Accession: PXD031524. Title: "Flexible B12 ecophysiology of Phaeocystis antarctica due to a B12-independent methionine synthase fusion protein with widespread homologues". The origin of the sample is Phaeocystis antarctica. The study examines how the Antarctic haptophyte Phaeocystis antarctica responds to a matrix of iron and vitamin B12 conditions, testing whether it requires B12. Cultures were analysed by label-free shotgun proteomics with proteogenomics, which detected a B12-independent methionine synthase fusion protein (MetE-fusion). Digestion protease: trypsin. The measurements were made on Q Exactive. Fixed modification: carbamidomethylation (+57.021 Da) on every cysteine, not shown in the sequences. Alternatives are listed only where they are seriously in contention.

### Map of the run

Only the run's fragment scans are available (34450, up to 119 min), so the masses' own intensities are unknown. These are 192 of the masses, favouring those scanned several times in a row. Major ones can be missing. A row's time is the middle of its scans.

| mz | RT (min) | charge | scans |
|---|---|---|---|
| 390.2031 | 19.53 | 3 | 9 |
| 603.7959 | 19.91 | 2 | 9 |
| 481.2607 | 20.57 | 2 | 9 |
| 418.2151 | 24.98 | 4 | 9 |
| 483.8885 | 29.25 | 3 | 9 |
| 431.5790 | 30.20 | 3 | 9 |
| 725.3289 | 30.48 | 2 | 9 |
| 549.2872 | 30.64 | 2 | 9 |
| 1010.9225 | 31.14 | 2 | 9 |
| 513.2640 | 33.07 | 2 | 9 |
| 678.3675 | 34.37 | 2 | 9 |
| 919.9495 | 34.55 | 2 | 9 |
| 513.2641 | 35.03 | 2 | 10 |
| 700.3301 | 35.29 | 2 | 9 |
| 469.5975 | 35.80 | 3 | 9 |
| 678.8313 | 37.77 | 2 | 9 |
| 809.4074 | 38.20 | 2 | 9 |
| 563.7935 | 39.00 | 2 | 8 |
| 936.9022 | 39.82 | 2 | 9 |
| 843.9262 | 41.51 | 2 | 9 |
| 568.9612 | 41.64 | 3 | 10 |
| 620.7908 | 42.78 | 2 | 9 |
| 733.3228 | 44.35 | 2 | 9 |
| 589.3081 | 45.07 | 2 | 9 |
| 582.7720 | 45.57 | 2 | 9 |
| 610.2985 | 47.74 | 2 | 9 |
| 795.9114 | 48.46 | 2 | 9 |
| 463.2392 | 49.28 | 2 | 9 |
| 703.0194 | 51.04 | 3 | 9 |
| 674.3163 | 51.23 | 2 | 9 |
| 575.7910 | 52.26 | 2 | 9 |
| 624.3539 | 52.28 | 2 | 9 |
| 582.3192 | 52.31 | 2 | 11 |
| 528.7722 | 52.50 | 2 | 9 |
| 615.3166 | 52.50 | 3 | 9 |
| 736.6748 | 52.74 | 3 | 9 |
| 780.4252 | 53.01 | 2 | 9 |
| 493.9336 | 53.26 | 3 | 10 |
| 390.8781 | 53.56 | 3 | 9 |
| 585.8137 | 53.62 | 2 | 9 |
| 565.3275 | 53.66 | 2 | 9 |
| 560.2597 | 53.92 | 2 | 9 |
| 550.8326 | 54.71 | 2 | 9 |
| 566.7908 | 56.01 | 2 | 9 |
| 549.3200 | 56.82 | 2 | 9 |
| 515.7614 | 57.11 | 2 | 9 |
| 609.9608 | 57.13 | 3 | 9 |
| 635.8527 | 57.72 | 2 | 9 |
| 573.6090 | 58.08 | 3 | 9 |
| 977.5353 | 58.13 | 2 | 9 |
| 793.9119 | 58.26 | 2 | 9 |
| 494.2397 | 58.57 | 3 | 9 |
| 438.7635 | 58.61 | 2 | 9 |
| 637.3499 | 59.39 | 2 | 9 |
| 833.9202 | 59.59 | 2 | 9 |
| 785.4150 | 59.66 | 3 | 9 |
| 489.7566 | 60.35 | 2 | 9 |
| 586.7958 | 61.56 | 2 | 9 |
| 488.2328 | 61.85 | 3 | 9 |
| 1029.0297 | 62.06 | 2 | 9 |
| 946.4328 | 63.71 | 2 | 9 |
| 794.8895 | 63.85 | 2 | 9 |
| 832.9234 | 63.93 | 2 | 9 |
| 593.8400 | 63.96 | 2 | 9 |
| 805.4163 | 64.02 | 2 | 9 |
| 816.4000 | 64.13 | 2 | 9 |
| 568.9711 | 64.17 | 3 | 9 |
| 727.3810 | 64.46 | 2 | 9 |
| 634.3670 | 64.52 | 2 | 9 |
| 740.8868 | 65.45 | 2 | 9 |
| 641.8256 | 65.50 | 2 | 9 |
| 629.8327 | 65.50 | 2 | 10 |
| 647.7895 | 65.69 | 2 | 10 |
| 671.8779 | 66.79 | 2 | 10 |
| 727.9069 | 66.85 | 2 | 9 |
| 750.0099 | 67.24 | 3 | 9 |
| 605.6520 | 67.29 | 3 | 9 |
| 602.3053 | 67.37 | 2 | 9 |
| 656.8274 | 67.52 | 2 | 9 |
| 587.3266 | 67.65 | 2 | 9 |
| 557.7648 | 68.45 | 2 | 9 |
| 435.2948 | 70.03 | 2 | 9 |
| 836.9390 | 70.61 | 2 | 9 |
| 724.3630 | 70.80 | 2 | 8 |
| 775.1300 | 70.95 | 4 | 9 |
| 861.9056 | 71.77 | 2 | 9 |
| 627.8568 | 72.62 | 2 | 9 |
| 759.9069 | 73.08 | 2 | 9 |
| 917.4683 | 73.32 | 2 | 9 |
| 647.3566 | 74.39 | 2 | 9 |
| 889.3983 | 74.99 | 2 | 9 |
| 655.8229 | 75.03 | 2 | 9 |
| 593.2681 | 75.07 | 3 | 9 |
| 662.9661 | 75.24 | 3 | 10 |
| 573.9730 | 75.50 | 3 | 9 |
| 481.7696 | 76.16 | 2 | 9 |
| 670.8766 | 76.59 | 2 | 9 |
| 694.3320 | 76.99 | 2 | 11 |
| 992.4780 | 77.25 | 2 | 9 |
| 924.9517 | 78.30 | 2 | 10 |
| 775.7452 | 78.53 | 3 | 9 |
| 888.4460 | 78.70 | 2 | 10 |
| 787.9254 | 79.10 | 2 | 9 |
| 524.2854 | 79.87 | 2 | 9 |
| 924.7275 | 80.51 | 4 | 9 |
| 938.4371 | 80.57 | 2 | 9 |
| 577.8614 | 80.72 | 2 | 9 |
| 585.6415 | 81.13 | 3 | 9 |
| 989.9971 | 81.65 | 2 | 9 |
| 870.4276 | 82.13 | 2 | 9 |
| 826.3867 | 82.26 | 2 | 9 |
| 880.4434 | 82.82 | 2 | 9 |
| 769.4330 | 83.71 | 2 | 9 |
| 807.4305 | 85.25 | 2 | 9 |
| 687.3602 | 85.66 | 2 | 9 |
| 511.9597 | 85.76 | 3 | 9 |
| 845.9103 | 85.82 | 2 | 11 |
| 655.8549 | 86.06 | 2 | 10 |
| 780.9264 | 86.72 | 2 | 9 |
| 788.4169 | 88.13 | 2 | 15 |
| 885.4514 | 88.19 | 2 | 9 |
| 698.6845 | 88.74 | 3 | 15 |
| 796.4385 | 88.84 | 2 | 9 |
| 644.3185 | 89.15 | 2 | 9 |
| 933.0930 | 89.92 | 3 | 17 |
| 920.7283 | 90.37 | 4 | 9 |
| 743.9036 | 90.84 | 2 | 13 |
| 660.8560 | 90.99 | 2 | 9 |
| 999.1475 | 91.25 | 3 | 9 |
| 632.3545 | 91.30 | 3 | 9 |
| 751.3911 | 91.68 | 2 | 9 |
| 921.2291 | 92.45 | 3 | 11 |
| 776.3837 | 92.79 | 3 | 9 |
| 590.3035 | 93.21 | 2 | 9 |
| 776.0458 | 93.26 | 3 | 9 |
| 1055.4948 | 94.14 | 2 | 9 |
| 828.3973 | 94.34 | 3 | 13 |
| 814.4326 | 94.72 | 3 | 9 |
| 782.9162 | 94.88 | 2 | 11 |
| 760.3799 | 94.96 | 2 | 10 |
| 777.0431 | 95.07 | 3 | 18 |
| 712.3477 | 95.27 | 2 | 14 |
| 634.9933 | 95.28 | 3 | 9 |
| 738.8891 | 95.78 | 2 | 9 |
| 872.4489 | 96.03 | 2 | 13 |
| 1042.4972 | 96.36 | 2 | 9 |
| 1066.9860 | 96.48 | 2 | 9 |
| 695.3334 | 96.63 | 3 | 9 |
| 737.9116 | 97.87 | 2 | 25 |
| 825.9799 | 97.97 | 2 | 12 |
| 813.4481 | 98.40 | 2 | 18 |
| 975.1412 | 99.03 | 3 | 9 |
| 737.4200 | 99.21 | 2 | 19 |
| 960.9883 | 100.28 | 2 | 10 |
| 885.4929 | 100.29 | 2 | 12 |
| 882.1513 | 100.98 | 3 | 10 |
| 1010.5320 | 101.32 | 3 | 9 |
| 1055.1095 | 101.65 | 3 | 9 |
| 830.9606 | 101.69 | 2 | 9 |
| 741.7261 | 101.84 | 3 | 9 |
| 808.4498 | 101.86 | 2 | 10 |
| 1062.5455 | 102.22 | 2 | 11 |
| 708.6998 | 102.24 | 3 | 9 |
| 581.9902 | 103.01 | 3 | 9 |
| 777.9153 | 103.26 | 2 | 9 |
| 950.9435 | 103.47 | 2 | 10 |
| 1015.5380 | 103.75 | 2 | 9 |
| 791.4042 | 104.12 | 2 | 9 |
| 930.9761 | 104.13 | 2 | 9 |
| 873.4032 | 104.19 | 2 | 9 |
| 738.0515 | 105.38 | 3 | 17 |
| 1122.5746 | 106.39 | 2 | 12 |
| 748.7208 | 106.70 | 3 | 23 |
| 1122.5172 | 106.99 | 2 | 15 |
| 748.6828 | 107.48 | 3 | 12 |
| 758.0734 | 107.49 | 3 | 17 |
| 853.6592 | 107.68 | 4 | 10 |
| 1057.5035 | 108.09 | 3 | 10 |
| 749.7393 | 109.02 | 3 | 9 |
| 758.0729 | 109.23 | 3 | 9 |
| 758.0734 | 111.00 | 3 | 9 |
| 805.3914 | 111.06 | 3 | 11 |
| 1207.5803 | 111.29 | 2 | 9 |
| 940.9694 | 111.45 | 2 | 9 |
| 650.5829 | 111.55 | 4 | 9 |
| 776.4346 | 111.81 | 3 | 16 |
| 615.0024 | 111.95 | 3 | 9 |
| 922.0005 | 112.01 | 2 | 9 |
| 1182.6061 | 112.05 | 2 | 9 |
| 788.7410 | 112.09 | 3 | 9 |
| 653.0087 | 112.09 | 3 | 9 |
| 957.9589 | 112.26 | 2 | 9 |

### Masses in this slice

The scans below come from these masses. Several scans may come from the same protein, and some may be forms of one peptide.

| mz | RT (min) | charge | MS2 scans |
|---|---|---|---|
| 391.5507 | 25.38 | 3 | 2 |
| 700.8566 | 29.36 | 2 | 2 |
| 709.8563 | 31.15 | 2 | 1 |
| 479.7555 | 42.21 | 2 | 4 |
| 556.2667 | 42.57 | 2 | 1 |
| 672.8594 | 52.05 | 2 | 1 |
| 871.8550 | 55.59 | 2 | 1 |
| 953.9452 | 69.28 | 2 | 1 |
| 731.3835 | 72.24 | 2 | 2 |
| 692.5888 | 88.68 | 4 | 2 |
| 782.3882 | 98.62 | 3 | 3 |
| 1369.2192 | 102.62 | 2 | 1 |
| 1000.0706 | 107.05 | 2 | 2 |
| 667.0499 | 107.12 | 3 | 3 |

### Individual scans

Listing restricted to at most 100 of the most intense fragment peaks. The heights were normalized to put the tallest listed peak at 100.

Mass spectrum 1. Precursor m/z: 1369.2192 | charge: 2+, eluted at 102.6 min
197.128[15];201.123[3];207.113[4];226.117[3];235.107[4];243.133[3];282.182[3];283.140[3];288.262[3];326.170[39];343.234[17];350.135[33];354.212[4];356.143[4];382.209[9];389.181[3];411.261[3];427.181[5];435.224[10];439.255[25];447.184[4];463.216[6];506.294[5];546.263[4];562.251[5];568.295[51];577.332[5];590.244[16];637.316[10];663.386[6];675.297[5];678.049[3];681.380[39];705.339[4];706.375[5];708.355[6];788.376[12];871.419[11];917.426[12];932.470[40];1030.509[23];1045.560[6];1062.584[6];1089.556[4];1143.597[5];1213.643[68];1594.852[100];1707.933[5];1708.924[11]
Sequences that fit:
1. YADIPVELELPQGVPALPEEAYPVK - 98%
Source protein: RNA helicase (PANT1444_LOCUS19039, A0A7S0NDV5)
Ions assigned: y15 (1594.852); y11 (1213.643); int. PVELE (568.295); y8 (932.470); int. DIP (326.170); int. PVELEL (681.380); b3 (350.135); int. IPVE (439.255); b9 (1030.509); y3 (343.234); int. PEEAY (590.244); int. PV (197.128); b7 (788.376); a4 (435.224); int. PALPEE (637.316); int. PQGV (382.209); y9 (1045.560); b4 (463.216); int. PEEA (427.181); y16 (1707.933); y4 (506.294); b10 (1143.597); y5 (577.332); y6 (706.375); b2 (235.107); int. PEE (356.143); a2 (207.113); int. EL (243.133); int. PQG (283.140); int. PQ (226.117); int. PAL (282.182)

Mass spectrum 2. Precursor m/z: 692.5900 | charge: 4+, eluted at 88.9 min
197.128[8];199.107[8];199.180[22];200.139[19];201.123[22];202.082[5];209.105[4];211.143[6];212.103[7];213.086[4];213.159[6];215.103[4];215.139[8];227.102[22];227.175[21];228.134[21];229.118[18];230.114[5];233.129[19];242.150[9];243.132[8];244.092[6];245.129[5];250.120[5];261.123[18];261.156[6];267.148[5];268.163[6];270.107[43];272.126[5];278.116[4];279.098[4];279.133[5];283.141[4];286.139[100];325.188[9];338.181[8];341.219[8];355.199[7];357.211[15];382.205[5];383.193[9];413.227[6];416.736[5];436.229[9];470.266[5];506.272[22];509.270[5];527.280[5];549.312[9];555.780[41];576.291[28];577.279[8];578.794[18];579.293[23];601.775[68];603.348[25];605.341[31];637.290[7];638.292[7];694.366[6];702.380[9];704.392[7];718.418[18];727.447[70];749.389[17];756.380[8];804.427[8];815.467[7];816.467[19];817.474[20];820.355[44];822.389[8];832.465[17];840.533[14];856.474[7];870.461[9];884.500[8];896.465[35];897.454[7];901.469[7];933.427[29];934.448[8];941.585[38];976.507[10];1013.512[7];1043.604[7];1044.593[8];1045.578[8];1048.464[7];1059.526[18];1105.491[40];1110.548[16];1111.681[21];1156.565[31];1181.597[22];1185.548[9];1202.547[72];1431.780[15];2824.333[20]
Sequences that fit:
1. GIDVPAVTHVINYDAPGDIEDYTHR - 90%
Source protein: RNA helicase (PANT1444_LOCUS19039, A0A7S0NDV5)
Ions assigned: b3 (286.139); y10 (1202.547); y10²⁺ (601.775); y6 (820.355); int. PGD (270.107); y9 (1105.491); int. PAVTHV (605.341); y7 (933.427); y4 (576.291); int. PAVTH (506.272); int. DVPA (383.193); int. VTH (338.181); y8 (1048.464); y11²⁺ (637.290); y3 (413.227); int. VPA (268.163)

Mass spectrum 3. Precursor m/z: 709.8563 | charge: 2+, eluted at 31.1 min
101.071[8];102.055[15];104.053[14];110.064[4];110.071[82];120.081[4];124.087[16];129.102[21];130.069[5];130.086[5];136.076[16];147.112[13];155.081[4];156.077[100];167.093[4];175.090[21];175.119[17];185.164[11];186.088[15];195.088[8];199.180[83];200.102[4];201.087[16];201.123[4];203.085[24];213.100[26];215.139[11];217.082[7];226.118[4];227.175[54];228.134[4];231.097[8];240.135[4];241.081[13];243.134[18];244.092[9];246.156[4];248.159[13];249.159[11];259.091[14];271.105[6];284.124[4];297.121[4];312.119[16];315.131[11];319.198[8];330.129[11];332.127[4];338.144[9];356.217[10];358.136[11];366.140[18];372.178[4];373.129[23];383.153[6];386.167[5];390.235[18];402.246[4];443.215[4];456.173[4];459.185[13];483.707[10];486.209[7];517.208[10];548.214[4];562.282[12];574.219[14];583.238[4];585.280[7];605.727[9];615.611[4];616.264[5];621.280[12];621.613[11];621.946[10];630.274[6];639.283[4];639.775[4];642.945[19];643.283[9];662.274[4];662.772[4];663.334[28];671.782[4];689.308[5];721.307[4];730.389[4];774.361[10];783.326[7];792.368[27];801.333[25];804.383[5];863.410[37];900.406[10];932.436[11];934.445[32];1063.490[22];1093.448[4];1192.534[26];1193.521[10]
Sequences that fit:
1. LLEEAAETGDAATK - 99%
Source protein: Uncharacterized protein (PANT1444_LOCUS14093, A0A7S0EY46)
Ions assigned: a2 (199.180); b2 (227.175); y9 (863.410); y10 (934.445); y7 (663.334); y8 (792.368); y12 (1192.534); y11 (1063.490); y1-H2O (129.102); y4 (390.235); int. EEA-H2O (312.119); immonium E (102.055); y2 (248.159); y1 (147.112); y6 (562.282); int. EEA (330.129); int. GDAA (315.131); b3 (356.217); y8-H2O (774.361); int. GDA (244.092); y3 (319.198); y1-NH3 (130.086); int. LEE (372.178); int. LEEA (443.215)

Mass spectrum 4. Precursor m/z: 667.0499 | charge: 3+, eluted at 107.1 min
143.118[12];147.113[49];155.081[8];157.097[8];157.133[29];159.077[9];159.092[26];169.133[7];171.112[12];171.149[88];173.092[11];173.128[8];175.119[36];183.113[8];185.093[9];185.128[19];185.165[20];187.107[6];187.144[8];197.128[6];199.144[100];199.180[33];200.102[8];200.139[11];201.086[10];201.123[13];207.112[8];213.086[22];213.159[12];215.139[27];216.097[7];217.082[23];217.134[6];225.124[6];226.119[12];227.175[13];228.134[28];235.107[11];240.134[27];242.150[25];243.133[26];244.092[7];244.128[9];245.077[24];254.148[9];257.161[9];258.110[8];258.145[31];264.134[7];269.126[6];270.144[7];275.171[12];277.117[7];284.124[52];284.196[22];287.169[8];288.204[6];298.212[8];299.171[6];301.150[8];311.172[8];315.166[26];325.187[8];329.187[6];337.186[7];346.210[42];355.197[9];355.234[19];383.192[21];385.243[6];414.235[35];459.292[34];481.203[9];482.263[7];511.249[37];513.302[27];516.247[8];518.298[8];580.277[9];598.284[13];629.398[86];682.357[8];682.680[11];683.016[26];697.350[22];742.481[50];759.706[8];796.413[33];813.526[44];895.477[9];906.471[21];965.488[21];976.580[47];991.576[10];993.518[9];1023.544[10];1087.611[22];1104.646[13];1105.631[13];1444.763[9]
Sequences that fit:
1. VVVSGAPDAVQYALGLIAQK - 90%
Source protein: K Homology domain-containing protein (PANT1444_LOCUS4933, A0A7S0EB33)
Ions assigned: b2 (199.144); a2 (171.149); y6 (629.398); int. APD (284.124); y7 (742.481); y1 (147.113); y9 (976.580); y3 (346.210); int. PDAVQ (511.249); y4 (459.292); b9 (796.413); y2-NH3 (258.145); b6 (513.302); int. VSGA (315.166); int. ALG (242.150); y10-NH3 (1087.611); int. LGL (284.196); int. PDAV (383.192); int. ALGL (355.234); y10 (1104.646); int. GAP (226.119); y2 (275.171); b11 (1023.544); y2-H2O (257.161); int. VSG (244.128); b3 (298.212); int. SGA (216.097); b4 (385.243); int. AVQ (299.171)

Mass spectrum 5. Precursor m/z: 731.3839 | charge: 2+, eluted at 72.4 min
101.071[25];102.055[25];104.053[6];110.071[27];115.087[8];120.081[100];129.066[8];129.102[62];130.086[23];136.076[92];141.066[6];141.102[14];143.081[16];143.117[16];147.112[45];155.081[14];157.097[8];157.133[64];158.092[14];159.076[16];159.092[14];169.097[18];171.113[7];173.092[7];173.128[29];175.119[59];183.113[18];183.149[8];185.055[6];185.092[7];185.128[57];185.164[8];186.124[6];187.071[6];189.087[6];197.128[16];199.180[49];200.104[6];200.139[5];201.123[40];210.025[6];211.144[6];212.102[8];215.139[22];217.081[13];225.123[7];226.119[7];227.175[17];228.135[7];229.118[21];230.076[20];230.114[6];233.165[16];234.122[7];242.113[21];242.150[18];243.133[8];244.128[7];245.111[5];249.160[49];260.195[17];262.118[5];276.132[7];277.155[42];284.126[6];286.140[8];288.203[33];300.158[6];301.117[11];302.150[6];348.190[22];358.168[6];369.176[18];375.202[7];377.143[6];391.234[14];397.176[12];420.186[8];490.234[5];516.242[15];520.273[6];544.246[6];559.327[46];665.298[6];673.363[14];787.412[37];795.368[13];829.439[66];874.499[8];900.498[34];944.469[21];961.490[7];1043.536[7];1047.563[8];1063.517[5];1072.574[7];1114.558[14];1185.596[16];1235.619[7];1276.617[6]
Sequences that fit:
1. IADNFLNNPAMLK picked at isotope +1 - 99%
Source protein: RNA helicase (PANT1444_LOCUS19039, A0A7S0NDV5)
Ions assigned: immonium F (120.081); a2 (157.133); y1-H2O (129.102); b2 (185.128); y5 (559.327); y1 (147.112); y7 (787.412); y8 (900.498); y1-NH3 (130.086); y2 (260.195); y3 (391.234); y6 (673.363); b4-NH3 (397.176); y9 (1047.563); int. NFL (375.202); y11 (1276.617); immonium M (104.053); int. DNF (377.143); b3 (300.158); b5-NH3 (544.246)

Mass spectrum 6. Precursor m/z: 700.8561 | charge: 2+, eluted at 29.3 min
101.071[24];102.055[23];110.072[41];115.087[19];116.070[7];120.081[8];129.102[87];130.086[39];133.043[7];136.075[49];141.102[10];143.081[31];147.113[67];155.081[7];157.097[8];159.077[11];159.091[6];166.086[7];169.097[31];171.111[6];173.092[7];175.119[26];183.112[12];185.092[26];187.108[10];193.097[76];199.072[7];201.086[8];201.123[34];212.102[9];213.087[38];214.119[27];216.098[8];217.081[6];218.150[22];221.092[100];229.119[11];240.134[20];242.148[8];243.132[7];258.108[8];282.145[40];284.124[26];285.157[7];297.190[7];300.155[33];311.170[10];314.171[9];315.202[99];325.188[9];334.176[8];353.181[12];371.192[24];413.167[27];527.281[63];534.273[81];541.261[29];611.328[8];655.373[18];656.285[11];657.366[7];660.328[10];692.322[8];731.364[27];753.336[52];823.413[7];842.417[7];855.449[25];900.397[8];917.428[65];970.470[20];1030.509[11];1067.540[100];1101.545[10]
Sequences that fit:
1. EVAALGEAANEQAK - 99%
Source protein: SHSP domain-containing protein (PANT1444_LOCUS12470, A0A7S0ES48)
Ions assigned: y1-H2O (129.102); y1 (147.113); y9 (917.428); b3-H2O (282.145); y1-NH3 (130.086); a2 (201.123); b3 (300.155); y7 (731.364); immonium Q (101.071); b4 (371.192); a1 (102.055); y2 (218.150); b4-H2O (353.181); y10 (1030.509); b2 (229.119); y6 (660.328); y11 (1101.545); int. VAA (242.148); y9-NH3 (900.397); int. GEA (258.108)

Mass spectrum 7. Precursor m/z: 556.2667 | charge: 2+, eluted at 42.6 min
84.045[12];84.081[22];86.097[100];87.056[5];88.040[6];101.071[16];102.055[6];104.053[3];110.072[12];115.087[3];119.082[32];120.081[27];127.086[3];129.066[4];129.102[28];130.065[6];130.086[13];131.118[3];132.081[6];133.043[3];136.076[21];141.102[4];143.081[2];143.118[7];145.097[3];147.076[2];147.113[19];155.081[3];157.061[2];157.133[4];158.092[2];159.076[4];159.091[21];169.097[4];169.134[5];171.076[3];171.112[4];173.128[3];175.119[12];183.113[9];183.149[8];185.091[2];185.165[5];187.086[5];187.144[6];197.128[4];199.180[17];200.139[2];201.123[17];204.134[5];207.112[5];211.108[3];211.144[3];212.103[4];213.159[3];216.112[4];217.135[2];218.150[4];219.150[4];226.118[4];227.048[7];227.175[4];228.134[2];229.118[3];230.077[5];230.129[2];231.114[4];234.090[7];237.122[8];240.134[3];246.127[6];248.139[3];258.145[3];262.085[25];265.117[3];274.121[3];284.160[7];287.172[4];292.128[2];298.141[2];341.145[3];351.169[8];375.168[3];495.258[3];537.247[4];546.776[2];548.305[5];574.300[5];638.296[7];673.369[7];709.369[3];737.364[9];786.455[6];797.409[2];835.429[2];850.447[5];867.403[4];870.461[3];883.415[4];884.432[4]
Sequences that fit:
1. TCIVTWM(+15.99)GK - 99%
Source protein: fructose-bisphosphate aldolase (PANT1444_LOCUS10603, A0A7S0EM56)
Ions assigned: immonium L/I (86.097); y1-H2O (129.102); b2 (262.085); immonium K-NH3 (84.081); immonium W (159.091); y1 (147.113); y1-NH3 (130.086); y6 (737.364); y3 (351.169); y5 (638.296); a2 (234.090); y6-CH4SO (673.369); y7-CH4SO (786.455); y7 (850.447); y5-CH4SO (574.300); y2 (204.134); y3-CH4SO (287.172); y4 (537.247); immonium M (104.053); b3 (375.168); immonium C(cam) (133.043)

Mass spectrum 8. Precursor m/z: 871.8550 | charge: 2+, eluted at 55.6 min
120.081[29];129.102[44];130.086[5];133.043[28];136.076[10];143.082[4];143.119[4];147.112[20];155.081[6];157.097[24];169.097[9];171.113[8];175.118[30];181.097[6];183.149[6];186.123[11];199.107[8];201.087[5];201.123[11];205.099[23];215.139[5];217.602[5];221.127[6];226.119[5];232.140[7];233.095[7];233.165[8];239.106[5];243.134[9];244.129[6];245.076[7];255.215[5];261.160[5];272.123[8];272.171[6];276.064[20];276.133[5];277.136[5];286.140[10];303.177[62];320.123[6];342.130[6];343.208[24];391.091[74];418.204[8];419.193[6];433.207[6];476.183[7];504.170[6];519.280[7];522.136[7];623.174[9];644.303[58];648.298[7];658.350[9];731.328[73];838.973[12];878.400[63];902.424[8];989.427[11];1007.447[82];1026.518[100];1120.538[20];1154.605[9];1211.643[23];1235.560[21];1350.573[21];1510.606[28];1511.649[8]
Sequences that fit:
1. TMCDDIEFSPEDAGR - 99%
Source protein: 2-isopropylmalate synthase (PANT1444_LOCUS5133, A0A7S0E825)
Ions assigned: y9 (1007.447); int. CDD (391.091); y7 (731.328); y8 (878.400); y3 (303.177); y6 (644.303); y1 (175.118); immonium F (120.081); immonium C(cam) (133.043); y13 (1510.606); a2 (205.099); y12 (1350.573); y11 (1235.560); y10 (1120.538); int. CD (276.064); y9-H2O (989.427); b5 (623.174); int. IE (243.134); y4 (418.204); int. ED (245.076); int. MCDD (522.136); y2 (232.140); b2 (233.095); int. PED (342.130); int. IE-CO (215.139)

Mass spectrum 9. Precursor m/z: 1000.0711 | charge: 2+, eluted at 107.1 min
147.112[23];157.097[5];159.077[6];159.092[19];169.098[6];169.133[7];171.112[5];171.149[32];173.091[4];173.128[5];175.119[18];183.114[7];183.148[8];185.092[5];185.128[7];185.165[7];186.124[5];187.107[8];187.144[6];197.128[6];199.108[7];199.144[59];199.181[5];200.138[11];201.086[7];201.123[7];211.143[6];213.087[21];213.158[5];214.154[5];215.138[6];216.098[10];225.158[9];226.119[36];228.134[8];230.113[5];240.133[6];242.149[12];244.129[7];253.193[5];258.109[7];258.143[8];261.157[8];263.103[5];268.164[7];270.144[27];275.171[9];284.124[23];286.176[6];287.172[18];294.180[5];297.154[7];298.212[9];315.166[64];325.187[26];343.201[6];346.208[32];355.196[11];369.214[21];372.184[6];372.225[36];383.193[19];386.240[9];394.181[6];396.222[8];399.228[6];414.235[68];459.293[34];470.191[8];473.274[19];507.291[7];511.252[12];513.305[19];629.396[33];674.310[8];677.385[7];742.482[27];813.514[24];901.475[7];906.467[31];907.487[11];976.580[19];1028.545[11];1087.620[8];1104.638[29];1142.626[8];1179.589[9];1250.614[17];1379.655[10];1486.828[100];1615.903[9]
Same neutral mass as scan 4, at another charge and at about the same time. Shared peaks include scan 4's y1, y2, y3, y4, y6, y7, y9 and y10.
Sequences that fit:
1. VVVSGAPDAVQYALGLIAQK - 90%
Source protein: K Homology domain-containing protein (PANT1444_LOCUS4933, A0A7S0EB33)
Ions assigned: y14 (1486.828); int. VSGA (315.166); b2 (199.144); int. GAP (226.119); y4 (459.293); y6 (629.396); a2 (171.149); y3 (346.208); y10 (1104.638); y7 (742.482); y8 (813.514); y1 (147.112); int. APD (284.124); int. PDAV (383.193); y9 (976.580); b6 (513.305); int. ALG (242.149); int. PDAVQ (511.252); int. SGA (216.098); b3 (298.212); y2 (275.171); int. PDAVQY (674.310); y2-NH3 (258.143); y10-NH3 (1087.620); int. VSG (244.129); int. VVS-H2O (268.164); int. VVS (286.176)

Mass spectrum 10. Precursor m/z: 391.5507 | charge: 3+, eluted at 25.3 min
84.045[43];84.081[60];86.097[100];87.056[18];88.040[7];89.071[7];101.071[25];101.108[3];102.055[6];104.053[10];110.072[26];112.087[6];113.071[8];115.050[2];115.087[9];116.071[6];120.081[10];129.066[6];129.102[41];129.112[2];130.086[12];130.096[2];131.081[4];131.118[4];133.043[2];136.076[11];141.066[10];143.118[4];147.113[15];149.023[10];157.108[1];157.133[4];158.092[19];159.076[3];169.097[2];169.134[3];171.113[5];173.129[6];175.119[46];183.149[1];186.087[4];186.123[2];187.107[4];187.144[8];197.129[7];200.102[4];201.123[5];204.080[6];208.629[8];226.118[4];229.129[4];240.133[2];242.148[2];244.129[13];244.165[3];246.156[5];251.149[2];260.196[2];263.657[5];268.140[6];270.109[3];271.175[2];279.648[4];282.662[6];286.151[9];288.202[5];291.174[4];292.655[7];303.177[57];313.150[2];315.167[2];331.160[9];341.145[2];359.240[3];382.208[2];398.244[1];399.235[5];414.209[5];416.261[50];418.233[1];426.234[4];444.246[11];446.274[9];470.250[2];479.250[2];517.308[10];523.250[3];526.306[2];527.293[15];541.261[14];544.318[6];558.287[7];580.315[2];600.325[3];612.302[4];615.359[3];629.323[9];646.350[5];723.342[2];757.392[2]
Sequences that fit:
1. TANSLAAVAAGAR - 60%
Source protein: 2-isopropylmalate synthase (PANT1444_LOCUS5133, A0A7S0E825), if the peptide is right
Ions assigned: immonium L/I (86.097); y3 (303.177); y1 (175.119); y1-NH3 (158.092); immonium N (87.056); y6-NH3 (527.293); b6-NH3 (541.261); b7 (629.323); y3-NH3 (286.151); b6 (558.287); immonium R-NH3 (112.087); y6 (544.318); y2 (246.156); y2-NH3 (229.129); int. AAG (200.102); b7-NH3 (612.302); y7 (615.359); b3-NH3 (270.109); int. NSL (315.167); immonium R (129.112); int. AAV (242.148); y1-H2O (157.108)

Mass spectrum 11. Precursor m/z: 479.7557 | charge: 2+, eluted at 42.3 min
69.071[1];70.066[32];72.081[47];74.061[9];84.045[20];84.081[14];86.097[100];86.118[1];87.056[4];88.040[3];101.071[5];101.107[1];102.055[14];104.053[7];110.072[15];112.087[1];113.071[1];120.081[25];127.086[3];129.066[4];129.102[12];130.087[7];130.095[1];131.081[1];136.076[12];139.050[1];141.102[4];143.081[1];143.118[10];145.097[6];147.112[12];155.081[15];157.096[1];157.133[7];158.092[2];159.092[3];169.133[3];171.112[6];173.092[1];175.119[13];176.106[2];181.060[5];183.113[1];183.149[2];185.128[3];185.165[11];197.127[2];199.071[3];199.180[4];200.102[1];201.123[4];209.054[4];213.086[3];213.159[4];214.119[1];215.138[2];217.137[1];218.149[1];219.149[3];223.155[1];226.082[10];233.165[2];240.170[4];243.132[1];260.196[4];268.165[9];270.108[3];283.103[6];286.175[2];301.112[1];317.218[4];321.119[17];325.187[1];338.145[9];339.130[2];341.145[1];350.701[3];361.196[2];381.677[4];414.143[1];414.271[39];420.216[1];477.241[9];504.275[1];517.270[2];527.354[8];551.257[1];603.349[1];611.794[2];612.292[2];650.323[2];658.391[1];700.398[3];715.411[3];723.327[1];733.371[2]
Sequences that fit:
1. ENGMIPGIK - 99%
Source protein: fructose-bisphosphate aldolase (PANT1444_LOCUS10603, A0A7S0EM56)
Ions assigned: immonium L/I (86.097); y4 (414.271); immonium P (70.066); immonium E-H2O (84.045); immonium K-NH3 (84.081); a1 (102.055); y1 (147.112); y1-H2O (129.102); b2-H2O (226.082); int. IPG (268.165); y5 (527.354); y1-NH3 (130.087); immonium M (104.053); b3-H2O (283.103); y2 (260.196); y3 (317.218); immonium N (87.056); y7 (715.411); b4-H2O (414.143); y6 (658.391); immonium K (101.107); b3 (301.112)

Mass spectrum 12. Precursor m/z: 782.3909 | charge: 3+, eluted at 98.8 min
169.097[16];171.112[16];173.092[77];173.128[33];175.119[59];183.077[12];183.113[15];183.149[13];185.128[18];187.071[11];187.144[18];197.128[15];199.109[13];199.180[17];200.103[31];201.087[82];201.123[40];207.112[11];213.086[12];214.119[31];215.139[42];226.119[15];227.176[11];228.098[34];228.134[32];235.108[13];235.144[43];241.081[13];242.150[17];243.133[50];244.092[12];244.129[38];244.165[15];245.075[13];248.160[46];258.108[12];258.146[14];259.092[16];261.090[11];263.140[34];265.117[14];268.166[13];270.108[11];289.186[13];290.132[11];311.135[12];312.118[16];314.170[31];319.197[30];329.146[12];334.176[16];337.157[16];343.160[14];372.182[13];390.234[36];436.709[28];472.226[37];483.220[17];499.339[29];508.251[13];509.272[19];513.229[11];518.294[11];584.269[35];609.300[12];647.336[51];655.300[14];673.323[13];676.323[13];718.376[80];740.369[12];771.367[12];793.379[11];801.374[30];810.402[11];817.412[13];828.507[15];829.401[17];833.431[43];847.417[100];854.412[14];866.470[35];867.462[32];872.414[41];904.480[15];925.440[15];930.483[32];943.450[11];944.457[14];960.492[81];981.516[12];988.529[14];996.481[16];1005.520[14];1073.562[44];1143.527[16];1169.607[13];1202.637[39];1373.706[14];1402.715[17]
Sequences that fit:
1. TAATDAAAQAAAEELLEAEQAATK - 99%
Source protein: Uncharacterized protein (PANT1444_LOCUS14093, A0A7S0EY46)
Ions assigned: y8 (847.417); y9 (960.492); y7 (718.376); b2 (173.092); y6 (647.336); y2 (248.160); b10 (872.414); y11 (1202.637); b3 (244.129); y4 (390.234); b7-H2O (584.269); int. AAA (214.119); int. LEA (314.170); y3 (319.197); b9 (801.374); y13 (1402.715); y8-H2O (829.401); b13 (1143.527); b12-H2O (996.481); b11-H2O (925.440); b3-H2O (226.119); b8-H2O (655.300); b10-H2O (854.412); int. AAAE (343.160); b11+i (944.457); b8 (673.323); int. DAA (258.108); int. AEQ-H2O (311.135); int. AEQ (329.146); b11 (943.450); b6-H2O (513.229); y5 (518.294)

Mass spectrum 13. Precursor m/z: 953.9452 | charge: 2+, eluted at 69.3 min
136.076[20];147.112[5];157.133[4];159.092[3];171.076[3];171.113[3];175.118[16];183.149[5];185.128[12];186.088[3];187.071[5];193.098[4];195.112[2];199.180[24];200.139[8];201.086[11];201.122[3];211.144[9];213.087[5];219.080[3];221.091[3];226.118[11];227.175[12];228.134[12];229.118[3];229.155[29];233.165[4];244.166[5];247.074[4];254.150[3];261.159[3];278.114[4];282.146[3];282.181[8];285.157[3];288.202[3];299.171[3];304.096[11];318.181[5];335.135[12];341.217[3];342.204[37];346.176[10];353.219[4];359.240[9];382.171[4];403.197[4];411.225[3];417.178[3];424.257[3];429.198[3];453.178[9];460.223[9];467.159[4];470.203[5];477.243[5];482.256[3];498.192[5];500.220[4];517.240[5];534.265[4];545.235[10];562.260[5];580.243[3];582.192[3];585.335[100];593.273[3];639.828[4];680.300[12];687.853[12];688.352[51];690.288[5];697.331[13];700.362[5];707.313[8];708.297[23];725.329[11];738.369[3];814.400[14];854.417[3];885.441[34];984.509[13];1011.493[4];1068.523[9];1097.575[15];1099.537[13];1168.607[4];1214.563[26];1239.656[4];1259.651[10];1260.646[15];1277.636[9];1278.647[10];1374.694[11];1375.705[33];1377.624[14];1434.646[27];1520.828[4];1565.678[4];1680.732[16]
Sequences that fit:
1. LIDMGYDDVANDPEALR - 99%
Source protein: 2-isopropylmalate synthase (PANT1444_LOCUS5133, A0A7S0E825)
Ions assigned: y5 (585.335); b3 (342.204); y8 (885.441); y13 (1434.646); y11 (1214.563); a2 (199.180); immonium Y (136.076); y1 (175.118); y12 (1377.624); y7 (814.400); y9 (984.509); y10 (1099.537); b2 (227.175); int. AL (185.128); int. DMG (304.096); int. EA (201.086); y3 (359.240); y6 (700.362); int. DP (213.087); int. AL-CO (157.133); int. DM (247.074); int. DMGY (467.159); y14 (1565.678); int. GY-CO (193.098); int. AN (186.088); int. ID (229.118); int. IDMG (417.178); y2 (288.202); int. PEAL (411.225); int. VAN (285.157); int. VA (171.113); int. DM-CO (219.080); int. ID-CO (201.122); int. GY (221.091)

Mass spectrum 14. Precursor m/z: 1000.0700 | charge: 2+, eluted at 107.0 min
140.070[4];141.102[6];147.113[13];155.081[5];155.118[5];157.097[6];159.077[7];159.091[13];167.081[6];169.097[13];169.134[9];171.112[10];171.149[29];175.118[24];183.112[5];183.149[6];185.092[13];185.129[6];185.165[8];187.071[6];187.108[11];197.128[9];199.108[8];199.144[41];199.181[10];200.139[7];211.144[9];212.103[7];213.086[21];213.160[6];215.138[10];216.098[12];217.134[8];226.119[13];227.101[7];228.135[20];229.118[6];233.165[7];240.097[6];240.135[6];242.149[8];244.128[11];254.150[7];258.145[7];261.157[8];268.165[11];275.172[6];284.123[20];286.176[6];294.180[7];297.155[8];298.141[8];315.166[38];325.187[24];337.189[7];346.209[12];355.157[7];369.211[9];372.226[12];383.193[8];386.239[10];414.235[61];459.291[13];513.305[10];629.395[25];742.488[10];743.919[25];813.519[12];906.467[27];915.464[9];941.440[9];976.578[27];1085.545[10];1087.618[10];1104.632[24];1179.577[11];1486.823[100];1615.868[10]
Same precursor as scan 9 and at about the same time. Shared peaks include that scan's y3, y4, y6, y7, y8, y9, y10 and y14.
Sequences that fit:
1. VVVSGAPDAVQYALGLIAQK - 98%
Source protein: K Homology domain-containing protein (PANT1444_LOCUS4933, A0A7S0EB33)
Ions assigned: y14 (1486.823); b2 (199.144); int. VSGA (315.166); a2 (171.149); y9 (976.578); y6 (629.395); y14²⁺ (743.919); y10 (1104.632); int. APD (284.123); int. GAP (226.119); y4 (459.291); y1 (147.113); y3 (346.209); int. SGA (216.098); y8 (813.519); int. VSG (244.128); int. VVS-H2O (268.165); y7 (742.488); y10-NH3 (1087.618); b6 (513.305); int. ALG (242.149); int. PDAV (383.193); y2-NH3 (258.145); int. VVS (286.176); y2 (275.172)

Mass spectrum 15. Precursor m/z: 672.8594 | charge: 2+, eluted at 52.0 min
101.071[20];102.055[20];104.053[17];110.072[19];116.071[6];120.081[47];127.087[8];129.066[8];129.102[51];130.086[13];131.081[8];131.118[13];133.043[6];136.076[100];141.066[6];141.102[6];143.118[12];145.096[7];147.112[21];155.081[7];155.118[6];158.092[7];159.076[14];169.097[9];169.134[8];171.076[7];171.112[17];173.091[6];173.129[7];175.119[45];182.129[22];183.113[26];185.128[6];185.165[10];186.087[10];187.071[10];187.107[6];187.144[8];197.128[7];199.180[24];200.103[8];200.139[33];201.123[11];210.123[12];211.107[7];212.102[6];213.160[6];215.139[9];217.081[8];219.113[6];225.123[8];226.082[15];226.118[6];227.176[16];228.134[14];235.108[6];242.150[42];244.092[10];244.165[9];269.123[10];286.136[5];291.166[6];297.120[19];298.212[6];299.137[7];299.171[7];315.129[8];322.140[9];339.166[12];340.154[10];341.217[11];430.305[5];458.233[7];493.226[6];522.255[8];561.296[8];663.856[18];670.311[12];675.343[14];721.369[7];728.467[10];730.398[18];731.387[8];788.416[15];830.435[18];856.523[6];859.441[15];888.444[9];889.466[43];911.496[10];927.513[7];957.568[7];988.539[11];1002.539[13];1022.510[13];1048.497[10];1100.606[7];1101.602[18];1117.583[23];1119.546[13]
Sequences that fit:
1. QVEVTLNSLGER - 99%
Source protein: 2-isopropylmalate synthase (PANT1444_LOCUS5133, A0A7S0E825)
Ions assigned: y1 (175.119); y8 (889.466); a2 (200.139); y10 (1117.583); immonium E (102.055); a1 (101.071); prec-H2O²⁺ (663.856); y7 (788.416); b2 (228.134); y6 (675.343); b3-H2O (339.166); b2-H2O (210.123); y9 (988.539); b3-NH3 (340.154); y5 (561.296); y1-NH3 (158.092); b2-NH3 (211.107)
Probably co-isolated: ENAATQGLQLGLK, 2+, precursor 671.87. Ions: y1 (147.112); b2 (244.092); b3 (315.129); y4 (430.305); y7 (728.467); y8 (856.523); y9 (957.568)

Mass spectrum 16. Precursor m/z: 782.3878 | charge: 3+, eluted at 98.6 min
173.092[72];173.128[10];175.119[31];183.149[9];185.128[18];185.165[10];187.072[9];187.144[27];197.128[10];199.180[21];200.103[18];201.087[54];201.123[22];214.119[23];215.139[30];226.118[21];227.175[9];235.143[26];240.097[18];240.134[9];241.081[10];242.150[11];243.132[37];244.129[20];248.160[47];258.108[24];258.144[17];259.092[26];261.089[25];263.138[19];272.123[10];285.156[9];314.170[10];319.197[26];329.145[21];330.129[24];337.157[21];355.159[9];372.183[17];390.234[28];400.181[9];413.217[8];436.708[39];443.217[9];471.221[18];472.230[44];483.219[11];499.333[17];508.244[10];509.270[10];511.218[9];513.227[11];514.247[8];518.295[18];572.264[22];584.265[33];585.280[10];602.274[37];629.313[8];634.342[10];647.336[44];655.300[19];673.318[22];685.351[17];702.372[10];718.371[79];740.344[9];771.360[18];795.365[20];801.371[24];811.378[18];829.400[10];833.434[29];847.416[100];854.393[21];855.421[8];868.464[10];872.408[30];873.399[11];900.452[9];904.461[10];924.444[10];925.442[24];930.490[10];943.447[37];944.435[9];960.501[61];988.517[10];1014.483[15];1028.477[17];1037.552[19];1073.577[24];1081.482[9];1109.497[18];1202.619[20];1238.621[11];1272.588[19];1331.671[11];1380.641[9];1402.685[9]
The same precursor as scan 12 and at about the same time. Shared peaks include that scan's y4, y5, y6, y7, y8, y9, y11 and y13.
Sequences that fit:
1. TAATDAAAQAAAEELLEAEQAATK - 99%
Source protein: Uncharacterized protein (PANT1444_LOCUS14093, A0A7S0EY46)
Ions assigned: y8 (847.416); y7 (718.371); b2 (173.092); y9 (960.501); int. AE (201.087); y2 (248.160); y6 (647.336); b7 (602.274); int. EL (243.132); b11 (943.447); b7-H2O (584.265); b10 (872.408); int. EL-CO (215.139); y4 (390.234); int. EE (259.092); y3 (319.197); int. EQ (258.108); b9 (801.371); y10 (1073.577); int. AEE (330.129); b11-H2O (925.442); int. AAA (214.119); b8 (673.318); b10-H2O (854.393); int. LL-CO (199.180); b3-H2O (226.118); int. AEQ (329.145); y11 (1202.619); b3 (244.129); b8-H2O (655.300); b14 (1272.588); int. AQ (200.103); y5 (518.295); int. EQ-H2O (240.097); b12 (1014.483); y12 (1331.671); b6-H2O (513.227); int. EE-H2O (241.081); int. LEA (314.170); int. AAE (272.123); y8-H2O (829.400); int. AEQA (400.181); int. DA (187.072); int. LL (227.175); y13 (1402.685)

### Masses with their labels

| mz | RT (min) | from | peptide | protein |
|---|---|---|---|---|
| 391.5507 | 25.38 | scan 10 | TANSLAAVAAGAR (uncertain) | 2-isopropylmalate synthase (A0A7S0E825), if the peptide is right |
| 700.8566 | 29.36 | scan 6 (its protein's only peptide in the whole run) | EVAALGEAANEQAK | SHSP domain-containing protein (A0A7S0ES48) (rests on one peptide) |
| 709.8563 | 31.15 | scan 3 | LLEEAAETGDAATK | Uncharacterized protein (A0A7S0EY46) |
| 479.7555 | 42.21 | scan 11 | ENGMIPGIK | fructose-bisphosphate aldolase (A0A7S0EM56) |
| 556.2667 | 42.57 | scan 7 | TCIVTWM(+15.99)GK | fructose-bisphosphate aldolase (A0A7S0EM56) |
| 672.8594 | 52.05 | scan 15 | QVEVTLNSLGER | 2-isopropylmalate synthase (A0A7S0E825) |
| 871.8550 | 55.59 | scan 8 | TMCDDIEFSPEDAGR | 2-isopropylmalate synthase (A0A7S0E825) |
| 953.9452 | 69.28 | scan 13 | LIDMGYDDVANDPEALR | 2-isopropylmalate synthase (A0A7S0E825) |
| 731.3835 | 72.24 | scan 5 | IADNFLNNPAMLK picked at isotope +1 | RNA helicase (A0A7S0NDV5) |
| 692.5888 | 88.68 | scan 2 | GIDVPAVTHVINYDAPGDIEDYTHR | RNA helicase (A0A7S0NDV5) |
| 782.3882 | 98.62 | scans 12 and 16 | TAATDAAAQAAAEELLEAEQAATK | Uncharacterized protein (A0A7S0EY46) |
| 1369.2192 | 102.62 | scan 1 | YADIPVELELPQGVPALPEEAYPVK | RNA helicase (A0A7S0NDV5) |
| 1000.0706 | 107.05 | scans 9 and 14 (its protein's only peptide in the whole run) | VVVSGAPDAVQYALGLIAQK | K Homology domain-containing protein (A0A7S0EB33) (rests on one peptide) |
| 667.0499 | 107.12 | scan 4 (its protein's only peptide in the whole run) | VVVSGAPDAVQYALGLIAQK | K Homology domain-containing protein (A0A7S0EB33) (rests on one peptide) |

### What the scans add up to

- Scans 1, 2 and 5: 3 peptides of RNA helicase (PANT1444_LOCUS19039, A0A7S0NDV5). These scans cover residues 51-75, 282-294 and 392-416 of its 535 residues.
- Scans 3, 12 and 16: 2 peptides of Uncharacterized protein (PANT1444_LOCUS14093, A0A7S0EY46). These scans cover residues 89-102 and 214-237 of its 358 residues.
- Scans 7 and 11: 2 peptides of fructose-bisphosphate aldolase (PANT1444_LOCUS10603, A0A7S0EM56). These scans cover residues 114-122 and 337-345 of its 392 residues.
- Scans 8, 13 and 15: 3 peptides of 2-isopropylmalate synthase (PANT1444_LOCUS5133, A0A7S0E825). These scans cover residues 184-198, 277-288 and 393-409 of its 612 residues. Scan 10 may belong here too.